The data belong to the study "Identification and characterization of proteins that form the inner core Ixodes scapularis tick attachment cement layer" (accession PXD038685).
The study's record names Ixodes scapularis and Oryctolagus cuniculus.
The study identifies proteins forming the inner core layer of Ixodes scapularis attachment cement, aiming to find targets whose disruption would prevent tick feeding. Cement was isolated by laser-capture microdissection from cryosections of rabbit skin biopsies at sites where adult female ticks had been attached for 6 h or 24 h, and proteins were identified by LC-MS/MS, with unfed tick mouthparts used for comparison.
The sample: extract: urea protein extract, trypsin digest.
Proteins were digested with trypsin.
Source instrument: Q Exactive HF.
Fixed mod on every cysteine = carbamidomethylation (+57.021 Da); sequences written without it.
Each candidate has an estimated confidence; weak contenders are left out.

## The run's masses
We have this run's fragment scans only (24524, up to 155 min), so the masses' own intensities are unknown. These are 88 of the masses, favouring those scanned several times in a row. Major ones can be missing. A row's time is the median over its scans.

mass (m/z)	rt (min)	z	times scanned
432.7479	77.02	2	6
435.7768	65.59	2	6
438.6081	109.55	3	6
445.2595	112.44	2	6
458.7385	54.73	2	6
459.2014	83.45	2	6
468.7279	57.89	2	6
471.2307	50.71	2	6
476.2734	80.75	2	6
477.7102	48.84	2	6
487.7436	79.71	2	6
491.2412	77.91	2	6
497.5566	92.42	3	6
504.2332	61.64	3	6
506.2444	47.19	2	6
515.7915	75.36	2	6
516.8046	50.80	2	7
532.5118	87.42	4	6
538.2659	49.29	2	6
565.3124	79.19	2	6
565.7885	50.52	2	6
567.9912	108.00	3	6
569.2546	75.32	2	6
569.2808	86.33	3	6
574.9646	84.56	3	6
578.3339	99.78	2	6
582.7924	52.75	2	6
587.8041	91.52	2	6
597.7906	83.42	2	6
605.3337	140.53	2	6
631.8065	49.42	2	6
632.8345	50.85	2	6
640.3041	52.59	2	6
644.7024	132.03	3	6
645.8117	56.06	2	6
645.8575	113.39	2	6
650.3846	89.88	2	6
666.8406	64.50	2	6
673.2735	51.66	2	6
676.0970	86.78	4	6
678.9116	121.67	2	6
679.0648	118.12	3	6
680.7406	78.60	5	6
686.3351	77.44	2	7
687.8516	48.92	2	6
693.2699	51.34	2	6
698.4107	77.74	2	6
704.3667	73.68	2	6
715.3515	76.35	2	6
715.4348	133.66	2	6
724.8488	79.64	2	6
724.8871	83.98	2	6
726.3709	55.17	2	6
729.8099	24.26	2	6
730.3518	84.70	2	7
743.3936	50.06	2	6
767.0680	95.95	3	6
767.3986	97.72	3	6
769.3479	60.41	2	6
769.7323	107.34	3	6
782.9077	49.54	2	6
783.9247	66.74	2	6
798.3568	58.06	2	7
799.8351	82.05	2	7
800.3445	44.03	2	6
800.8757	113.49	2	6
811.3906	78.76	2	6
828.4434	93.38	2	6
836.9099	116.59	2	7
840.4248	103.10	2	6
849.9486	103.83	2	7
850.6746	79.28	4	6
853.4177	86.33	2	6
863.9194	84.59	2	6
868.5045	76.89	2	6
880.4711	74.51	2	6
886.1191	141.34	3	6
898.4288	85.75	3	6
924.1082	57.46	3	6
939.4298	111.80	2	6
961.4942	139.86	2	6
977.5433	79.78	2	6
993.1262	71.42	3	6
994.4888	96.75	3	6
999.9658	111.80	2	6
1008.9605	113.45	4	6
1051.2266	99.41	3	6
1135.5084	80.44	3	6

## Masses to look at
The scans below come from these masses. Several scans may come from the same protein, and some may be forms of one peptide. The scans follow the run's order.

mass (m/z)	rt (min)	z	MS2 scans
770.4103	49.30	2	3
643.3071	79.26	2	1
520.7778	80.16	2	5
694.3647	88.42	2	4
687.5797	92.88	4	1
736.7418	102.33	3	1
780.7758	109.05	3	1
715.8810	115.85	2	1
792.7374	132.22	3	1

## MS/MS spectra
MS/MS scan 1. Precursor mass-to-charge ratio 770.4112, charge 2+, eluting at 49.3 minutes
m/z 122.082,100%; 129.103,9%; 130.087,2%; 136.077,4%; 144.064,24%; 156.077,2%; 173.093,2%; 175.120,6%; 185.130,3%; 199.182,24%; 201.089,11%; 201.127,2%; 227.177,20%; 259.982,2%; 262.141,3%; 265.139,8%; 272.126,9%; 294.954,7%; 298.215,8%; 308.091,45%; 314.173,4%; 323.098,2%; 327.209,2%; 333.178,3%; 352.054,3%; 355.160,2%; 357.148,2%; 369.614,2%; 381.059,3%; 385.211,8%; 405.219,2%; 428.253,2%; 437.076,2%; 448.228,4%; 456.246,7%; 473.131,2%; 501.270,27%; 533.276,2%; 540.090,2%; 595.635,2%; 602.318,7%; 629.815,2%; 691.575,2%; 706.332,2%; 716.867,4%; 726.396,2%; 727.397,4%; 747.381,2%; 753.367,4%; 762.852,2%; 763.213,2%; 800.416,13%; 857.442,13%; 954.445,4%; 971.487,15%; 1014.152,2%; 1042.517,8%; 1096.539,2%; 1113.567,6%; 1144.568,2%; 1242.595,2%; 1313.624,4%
Sequences that fit:
  IIAEAANGPTTPAADK, 99%
Marked peaks:
501.270 → y5
199.182 → a2
227.177 → b2
971.487 → y10
800.416 → y8
857.442 → y9
129.103 → y1-H2O
272.126 → int. AEA
298.215 → b3
1042.517 → y11
385.211 → int. IAEA
602.318 → y6
1113.567 → y12
314.173 → int. IAE
262.141 → y2
333.178 → y3
1242.595 → y13
1096.539 → y12-NH3
130.087 → y1-NH3
355.160 → int. PAAD

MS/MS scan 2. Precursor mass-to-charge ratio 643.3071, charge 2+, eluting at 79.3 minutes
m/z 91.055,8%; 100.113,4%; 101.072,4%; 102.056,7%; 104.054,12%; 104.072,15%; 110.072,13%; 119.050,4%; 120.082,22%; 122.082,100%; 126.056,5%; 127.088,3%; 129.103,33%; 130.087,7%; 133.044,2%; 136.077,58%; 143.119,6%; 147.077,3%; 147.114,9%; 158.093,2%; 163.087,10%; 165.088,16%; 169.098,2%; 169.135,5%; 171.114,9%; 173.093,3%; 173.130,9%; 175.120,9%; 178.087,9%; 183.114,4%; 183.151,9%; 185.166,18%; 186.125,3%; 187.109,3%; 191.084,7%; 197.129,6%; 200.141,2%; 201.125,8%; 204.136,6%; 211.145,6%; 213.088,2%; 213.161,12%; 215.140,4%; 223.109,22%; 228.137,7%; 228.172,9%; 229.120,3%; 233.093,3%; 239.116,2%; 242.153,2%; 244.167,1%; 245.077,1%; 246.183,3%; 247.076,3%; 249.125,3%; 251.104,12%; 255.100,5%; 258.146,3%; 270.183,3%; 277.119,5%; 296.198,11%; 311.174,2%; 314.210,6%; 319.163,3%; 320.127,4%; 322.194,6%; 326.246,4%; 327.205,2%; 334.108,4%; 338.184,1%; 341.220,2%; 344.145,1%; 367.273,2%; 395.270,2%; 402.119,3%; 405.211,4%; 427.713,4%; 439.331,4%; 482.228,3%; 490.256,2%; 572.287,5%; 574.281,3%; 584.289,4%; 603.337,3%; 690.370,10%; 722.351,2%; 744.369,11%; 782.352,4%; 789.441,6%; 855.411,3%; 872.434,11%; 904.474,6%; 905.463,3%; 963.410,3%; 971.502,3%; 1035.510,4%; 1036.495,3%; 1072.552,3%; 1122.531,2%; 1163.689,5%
Sequences that fit:
  YSMDVSLDEVK, 99%
Marked peaks:
136.077 → imm(Y)
129.103 → y1-H2O
223.109 → a2
251.104 → b2
104.054 → imm(M)
690.370 → y6
147.114 → y1
228.172 → y2-H2O
130.087 → y1-NH3
102.056 → imm(E)
904.474 → y8
789.441 → y7
1035.510 → y9
334.108 → int. SMD
246.183 → y2
603.337 → y5
233.093 → b2-H2O
490.256 → y4
1122.531 → y10
344.145 → int. DEV

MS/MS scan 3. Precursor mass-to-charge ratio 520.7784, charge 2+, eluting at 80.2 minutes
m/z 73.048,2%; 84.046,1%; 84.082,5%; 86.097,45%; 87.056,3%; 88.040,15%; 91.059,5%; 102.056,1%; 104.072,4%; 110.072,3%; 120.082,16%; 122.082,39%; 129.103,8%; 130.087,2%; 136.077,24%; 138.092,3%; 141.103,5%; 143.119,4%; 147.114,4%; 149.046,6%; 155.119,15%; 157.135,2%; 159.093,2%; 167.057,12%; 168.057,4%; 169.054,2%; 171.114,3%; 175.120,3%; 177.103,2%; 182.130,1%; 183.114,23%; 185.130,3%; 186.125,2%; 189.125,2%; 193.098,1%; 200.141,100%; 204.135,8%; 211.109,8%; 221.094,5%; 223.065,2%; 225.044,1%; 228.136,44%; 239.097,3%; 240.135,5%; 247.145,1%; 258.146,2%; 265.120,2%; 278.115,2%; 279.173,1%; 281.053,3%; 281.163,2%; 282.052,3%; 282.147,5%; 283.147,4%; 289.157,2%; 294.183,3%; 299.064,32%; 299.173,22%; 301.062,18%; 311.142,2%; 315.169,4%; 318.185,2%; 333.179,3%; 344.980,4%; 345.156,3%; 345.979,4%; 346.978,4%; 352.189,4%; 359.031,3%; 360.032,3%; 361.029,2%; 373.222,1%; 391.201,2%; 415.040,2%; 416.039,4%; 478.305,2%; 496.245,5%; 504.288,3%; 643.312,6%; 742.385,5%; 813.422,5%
Sequences that fit: unidentified

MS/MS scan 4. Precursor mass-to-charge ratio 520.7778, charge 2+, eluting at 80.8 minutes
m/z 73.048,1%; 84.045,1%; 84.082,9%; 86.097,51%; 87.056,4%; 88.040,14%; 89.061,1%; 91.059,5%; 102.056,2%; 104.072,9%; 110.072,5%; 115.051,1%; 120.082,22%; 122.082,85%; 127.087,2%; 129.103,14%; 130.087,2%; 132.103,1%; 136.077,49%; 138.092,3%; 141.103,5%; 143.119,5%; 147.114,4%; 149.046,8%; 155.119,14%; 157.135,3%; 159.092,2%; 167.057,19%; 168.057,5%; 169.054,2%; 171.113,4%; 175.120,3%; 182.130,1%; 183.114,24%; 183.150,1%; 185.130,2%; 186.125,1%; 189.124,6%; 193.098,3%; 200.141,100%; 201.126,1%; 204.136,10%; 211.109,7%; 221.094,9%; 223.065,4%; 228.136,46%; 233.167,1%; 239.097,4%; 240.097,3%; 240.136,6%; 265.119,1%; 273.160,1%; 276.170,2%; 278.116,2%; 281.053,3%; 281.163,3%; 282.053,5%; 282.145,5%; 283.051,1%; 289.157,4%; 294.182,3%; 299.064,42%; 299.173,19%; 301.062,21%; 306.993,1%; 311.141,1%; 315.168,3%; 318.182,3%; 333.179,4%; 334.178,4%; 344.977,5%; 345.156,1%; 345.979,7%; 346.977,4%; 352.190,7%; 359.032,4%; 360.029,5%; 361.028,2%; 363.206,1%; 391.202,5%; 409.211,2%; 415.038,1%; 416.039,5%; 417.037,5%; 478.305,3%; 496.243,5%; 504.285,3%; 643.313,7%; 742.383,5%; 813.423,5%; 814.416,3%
Sequences that fit: unknown

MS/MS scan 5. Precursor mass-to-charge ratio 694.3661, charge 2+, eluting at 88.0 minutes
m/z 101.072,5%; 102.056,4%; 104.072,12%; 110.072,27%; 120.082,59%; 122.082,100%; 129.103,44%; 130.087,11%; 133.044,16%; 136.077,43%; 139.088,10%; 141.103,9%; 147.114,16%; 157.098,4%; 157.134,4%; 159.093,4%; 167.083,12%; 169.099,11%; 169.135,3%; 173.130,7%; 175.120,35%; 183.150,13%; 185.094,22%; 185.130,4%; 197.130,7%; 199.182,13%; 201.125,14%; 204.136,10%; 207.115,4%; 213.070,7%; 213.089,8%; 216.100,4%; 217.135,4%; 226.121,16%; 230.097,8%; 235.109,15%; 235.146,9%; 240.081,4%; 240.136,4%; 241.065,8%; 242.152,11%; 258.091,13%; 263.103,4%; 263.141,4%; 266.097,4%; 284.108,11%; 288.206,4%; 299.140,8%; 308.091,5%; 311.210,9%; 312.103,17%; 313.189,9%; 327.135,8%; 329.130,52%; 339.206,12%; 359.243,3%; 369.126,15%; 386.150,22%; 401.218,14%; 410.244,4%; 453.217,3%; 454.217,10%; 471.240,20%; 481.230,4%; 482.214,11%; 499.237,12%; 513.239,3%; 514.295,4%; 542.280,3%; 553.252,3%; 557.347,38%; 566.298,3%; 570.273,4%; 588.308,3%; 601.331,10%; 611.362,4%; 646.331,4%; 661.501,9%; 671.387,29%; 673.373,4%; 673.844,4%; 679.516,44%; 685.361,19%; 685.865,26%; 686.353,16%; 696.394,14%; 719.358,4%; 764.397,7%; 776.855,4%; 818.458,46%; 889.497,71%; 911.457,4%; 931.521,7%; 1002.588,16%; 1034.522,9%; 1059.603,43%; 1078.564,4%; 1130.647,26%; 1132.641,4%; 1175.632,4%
Sequences that fit:
  CPAGLAFNPTALR, 99%
Marked peaks:
889.497 → y8
120.082 → imm(F)
329.130 → b3
818.458 → y7
1059.603 → y10
557.347 → y5
175.120 → y1
671.387 → y6
1130.647 → y11
685.865 → precursor-NH3 2+
386.150 → b4
471.240 → a5
685.361 → precursor-H2O 2+
133.044 → a1
1002.588 → y9
226.121 → int. PAG
401.218 → y7-NH3 2+
258.091 → b2
339.206 → int. PAGL
499.237 → b5
242.152 → int. AGL
313.189 → int. AGLA
230.097 → a2
288.206 → y2
240.081 → b2-H2O
481.230 → b5-H2O
410.244 → int. PAGLA
570.273 → b6
542.280 → a6
359.243 → y3

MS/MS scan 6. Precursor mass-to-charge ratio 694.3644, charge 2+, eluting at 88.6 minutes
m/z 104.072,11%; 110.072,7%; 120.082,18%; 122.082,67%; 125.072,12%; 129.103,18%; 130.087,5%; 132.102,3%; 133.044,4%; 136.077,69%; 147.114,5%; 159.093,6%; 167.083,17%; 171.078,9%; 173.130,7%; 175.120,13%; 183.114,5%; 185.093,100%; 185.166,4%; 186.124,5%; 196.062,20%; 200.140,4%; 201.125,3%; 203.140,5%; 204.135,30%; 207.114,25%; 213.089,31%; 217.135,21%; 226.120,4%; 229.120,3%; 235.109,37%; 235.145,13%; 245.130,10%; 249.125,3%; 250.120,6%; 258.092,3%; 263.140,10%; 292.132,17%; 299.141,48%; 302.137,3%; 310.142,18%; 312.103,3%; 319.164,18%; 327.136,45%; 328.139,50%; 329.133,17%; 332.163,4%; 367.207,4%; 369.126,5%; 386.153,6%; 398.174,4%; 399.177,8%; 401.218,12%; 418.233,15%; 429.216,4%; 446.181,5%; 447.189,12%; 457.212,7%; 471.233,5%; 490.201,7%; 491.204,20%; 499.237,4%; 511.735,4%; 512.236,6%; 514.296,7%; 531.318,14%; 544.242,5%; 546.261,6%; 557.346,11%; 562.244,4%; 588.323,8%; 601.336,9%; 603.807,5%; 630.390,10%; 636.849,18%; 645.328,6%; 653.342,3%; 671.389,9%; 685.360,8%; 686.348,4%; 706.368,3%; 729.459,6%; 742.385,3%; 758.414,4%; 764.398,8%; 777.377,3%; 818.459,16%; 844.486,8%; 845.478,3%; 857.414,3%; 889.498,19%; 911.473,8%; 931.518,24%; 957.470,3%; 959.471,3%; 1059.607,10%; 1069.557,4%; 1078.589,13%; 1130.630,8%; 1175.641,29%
The same precursor as scan 5. Shared peaks include that scan's b4, b5, y1, y5, y6, y7, y8 and y10.
Sequences that fit:
  CPAGLAFNPTALR, 90%
Marked peaks:
889.498 → y8
120.082 → imm(F)
329.133 → b3
818.459 → y7
175.120 → y1
401.218 → y7-NH3 2+
557.346 → y5
1059.607 → y10
671.389 → y6
685.360 → precursor-H2O 2+
386.153 → b4
133.044 → a1
499.237 → b5
258.092 → b2

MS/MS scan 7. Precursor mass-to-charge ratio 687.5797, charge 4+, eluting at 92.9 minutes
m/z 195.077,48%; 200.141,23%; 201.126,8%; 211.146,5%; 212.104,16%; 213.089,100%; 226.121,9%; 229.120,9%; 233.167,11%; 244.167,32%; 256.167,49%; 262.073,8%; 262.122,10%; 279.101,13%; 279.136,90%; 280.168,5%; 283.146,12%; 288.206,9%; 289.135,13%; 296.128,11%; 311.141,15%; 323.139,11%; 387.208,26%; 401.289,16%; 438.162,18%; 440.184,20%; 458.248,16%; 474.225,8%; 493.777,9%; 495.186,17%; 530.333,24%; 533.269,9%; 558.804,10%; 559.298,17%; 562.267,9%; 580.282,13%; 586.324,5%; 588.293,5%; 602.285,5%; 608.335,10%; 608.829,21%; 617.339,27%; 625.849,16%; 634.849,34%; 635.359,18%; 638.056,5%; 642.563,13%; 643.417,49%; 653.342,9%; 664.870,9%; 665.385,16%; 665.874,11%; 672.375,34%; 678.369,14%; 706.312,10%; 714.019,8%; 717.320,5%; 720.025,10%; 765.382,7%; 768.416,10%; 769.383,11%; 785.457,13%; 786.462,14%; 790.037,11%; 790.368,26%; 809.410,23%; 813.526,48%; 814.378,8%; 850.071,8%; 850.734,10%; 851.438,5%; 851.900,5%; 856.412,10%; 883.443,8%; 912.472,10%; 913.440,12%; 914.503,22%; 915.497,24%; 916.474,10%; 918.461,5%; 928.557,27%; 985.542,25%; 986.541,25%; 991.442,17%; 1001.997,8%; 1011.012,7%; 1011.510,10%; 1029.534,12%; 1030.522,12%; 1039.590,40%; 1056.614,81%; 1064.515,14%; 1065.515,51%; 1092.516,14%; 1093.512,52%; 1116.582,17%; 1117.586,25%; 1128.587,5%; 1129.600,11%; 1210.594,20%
Sequences that fit: no peptide assigned

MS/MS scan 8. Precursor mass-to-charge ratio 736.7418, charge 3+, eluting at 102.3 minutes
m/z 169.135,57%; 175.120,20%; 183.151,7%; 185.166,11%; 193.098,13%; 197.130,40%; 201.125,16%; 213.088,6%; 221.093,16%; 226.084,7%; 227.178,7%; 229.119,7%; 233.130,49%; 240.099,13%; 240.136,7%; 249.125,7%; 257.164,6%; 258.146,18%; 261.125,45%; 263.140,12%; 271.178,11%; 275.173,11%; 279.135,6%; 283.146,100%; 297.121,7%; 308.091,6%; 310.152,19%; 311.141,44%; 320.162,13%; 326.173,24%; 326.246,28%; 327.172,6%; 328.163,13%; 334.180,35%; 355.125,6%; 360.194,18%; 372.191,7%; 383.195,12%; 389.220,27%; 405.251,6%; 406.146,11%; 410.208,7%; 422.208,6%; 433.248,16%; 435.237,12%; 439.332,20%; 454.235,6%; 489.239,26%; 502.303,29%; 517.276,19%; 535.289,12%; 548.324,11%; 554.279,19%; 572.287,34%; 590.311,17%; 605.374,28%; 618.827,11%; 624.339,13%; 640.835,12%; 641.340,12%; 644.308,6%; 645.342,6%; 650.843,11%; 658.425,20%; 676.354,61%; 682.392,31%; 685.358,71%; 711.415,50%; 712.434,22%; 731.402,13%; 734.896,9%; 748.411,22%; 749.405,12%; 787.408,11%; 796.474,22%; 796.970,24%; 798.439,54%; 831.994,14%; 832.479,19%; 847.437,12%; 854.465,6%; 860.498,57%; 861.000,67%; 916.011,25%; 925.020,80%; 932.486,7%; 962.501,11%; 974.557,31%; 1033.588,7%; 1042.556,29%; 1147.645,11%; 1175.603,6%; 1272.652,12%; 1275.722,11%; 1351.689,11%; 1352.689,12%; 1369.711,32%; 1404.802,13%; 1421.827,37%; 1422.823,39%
Sequences that fit:
  YPVEGAGLPDIDRLPILNQK, 99%
Marked peaks:
925.020 → y17 2+
861.000 → y16 2+ 13C
860.498 → y16 2+
711.415 → y12 2+
233.130 → a2
261.125 → b2
1422.823 → y12 13C
1421.827 → y12
974.557 → y18 2+
682.392 → y19 3+
502.303 → y4
605.374 → y10 2+
389.220 → y3
489.239 → b4
916.011 → y17-H2O 2+
326.173 → int. PVE
796.970 → y14 2+ 13C
712.434 → y6
796.474 → y14 2+
360.194 → b3
258.146 → y2-NH3
831.994 → y15 2+
1404.802 → y12-NH3
383.195 → int. PVEG
787.408 → b8
275.173 → y2
372.191 → y3-NH3
454.235 → int. PVEGA
257.164 → y2-H2O

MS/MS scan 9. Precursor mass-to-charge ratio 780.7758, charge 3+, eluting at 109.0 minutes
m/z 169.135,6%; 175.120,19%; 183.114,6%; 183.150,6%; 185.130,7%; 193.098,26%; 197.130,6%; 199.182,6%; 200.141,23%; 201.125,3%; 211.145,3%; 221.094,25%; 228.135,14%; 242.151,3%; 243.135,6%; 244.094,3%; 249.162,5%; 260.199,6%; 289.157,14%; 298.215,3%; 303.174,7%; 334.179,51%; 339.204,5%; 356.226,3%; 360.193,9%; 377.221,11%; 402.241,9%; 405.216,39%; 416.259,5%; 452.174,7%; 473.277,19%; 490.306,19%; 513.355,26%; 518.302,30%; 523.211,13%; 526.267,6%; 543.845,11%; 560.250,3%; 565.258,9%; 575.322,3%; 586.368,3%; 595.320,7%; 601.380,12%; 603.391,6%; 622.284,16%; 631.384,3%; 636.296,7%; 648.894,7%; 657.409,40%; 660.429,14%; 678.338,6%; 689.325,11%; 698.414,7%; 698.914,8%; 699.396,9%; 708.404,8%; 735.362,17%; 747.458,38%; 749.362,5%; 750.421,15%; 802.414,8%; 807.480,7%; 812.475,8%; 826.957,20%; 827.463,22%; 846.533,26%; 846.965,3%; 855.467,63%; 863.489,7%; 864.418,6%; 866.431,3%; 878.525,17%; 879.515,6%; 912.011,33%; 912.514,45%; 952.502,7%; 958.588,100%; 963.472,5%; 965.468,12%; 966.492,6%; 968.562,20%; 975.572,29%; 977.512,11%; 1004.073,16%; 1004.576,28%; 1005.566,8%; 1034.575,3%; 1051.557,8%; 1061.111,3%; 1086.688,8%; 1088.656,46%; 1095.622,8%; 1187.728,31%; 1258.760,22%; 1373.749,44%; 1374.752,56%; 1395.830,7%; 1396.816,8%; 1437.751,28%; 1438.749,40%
Sequences that fit:
  GYLALLGPCHAVLEVSFPLKR, 99%
Marked peaks:
855.467 → y15 2+
334.179 → b3
1088.656 → y9
912.514 → y16 2+ 13C
405.216 → b4
747.458 → y6
912.011 → y16 2+
1187.728 → y10
518.302 → b5
975.572 → y8
1004.576 → y18 2+ 13C
513.355 → y4
193.098 → a2
846.533 → y7
221.094 → b2
200.141 → y3-NH3 2+
827.463 → y14 2+ 13C
1258.760 → y11
968.562 → y17 2+
826.957 → y14 2+
175.120 → y1
490.306 → a5
1004.073 → y18 2+
660.429 → y5
377.221 → a4
565.258 → int. PCHAV
698.914 → y12 2+ 13C
698.414 → y12 2+
1395.830 → y12
452.174 → int. GPCH
603.391 → a6
298.215 → int. LAL
631.384 → b6

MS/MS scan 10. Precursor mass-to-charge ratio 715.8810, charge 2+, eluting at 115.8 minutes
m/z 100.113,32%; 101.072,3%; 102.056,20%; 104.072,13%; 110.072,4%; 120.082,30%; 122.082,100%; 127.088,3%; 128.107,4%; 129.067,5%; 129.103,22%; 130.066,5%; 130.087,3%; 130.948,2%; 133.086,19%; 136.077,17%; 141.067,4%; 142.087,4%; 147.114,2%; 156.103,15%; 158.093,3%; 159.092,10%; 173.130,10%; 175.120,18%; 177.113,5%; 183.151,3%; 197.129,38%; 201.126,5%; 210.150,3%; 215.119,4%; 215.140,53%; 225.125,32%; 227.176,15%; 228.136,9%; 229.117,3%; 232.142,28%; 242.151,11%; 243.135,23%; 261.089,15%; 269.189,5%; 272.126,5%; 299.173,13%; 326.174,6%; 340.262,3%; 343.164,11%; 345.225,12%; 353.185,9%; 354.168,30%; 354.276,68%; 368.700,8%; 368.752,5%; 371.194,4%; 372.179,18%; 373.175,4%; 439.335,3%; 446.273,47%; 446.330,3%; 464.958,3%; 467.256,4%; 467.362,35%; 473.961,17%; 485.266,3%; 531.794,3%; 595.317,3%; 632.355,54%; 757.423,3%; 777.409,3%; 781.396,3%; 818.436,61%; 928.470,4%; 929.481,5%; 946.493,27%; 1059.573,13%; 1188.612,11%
Sequences that fit:
  ELELQWWTLGR, 99%
Marked peaks:
818.436 → y6
632.355 → y5
215.140 → a2
446.273 → y4
225.125 → b2-H2O
354.168 → b3-H2O
232.142 → y2
946.493 → y7
243.135 → b2
102.056 → a1
372.179 → b3
175.120 → y1
1059.573 → y8
345.225 → y3
1188.612 → y9
242.151 → int. LQ
159.092 → imm(W)
353.185 → int. ELQ-H2O
371.194 → int. ELQ
467.256 → b4-H2O
595.317 → b5-H2O
101.072 → imm(Q)
485.266 → b4
158.093 → y1-NH3
781.396 → b6-H2O

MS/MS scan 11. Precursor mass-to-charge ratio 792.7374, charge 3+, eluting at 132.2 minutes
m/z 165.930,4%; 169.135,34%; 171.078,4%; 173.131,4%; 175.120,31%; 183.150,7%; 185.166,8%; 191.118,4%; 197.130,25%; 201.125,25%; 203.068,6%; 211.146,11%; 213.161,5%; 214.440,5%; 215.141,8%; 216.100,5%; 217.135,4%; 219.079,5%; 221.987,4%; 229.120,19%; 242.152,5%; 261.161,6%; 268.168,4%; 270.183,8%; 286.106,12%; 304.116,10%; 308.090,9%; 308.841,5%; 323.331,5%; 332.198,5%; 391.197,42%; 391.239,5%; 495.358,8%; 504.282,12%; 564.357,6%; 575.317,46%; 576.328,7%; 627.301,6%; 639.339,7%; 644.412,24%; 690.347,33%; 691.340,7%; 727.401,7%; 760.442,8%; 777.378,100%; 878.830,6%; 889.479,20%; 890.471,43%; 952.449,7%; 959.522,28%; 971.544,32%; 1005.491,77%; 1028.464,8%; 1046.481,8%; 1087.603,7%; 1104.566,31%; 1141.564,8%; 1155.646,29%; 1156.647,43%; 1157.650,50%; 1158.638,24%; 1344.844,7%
Sequences that fit:
  SDTIDLADQSLLVDISDALSER, 99%
Marked peaks:
777.378 → y7
1005.491 → y9
575.317 → y5
890.471 → y8
391.197 → y3
690.347 → y6
175.120 → y1
1104.566 → y10
201.125 → int. SL
197.130 → int. TI-H2O
229.120 → int. ID
504.282 → y4
286.106 → b3-H2O
304.116 → b3
215.141 → int. TI
1046.481 → b10
1028.464 → b10-H2O
185.166 → int. LV-CO
627.301 → b6-H2O
203.068 → b2
216.100 → int. QS
213.161 → int. LV
173.131 → int. SL-CO

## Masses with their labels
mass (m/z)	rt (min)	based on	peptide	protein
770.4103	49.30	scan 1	IIAEAANGPTTPAADK	glutamate dehydrogenase [NAD(P)(+)] (A0A4D5RXZ5)
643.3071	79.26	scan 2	YSMDVSLDEVK	glutamate dehydrogenase [NAD(P)(+)] (A0A4D5RXZ5)
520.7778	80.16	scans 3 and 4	no label	-
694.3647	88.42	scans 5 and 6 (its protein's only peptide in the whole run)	CPAGLAFNPTALR	Vesicle coat complex COPII, subunit SFB3, putative (B7QE79) (rests on one peptide)
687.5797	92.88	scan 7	no label	-
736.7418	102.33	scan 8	YPVEGAGLPDIDRLPILNQK	Putative vitronectin receptor alpha subunit (A0A4D5RMQ8)
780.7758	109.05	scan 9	GYLALLGPCHAVLEVSFPLKR	glutamate dehydrogenase [NAD(P)(+)] (A0A4D5RXZ5)
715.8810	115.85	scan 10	ELELQWWTLGR	Putative vitronectin receptor alpha subunit (A0A4D5RMQ8)
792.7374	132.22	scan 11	SDTIDLADQSLLVDISDALSER	Putative sorting nexin snx6/tfaf2 (A0A4D5RJA5)

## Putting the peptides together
- Scans 1, 2 and 9: 3 peptides of glutamate dehydrogenase [NAD(P)(+)] (A0A4D5RXZ5). These scans cover residues 93-113, 141-151 and 390-405 of its 548 residues.
- Scans 8 and 10: 2 peptides of Putative vitronectin receptor alpha subunit (A0A4D5RMQ8). These scans cover residues 566-576 and 611-630 of its 1071 residues.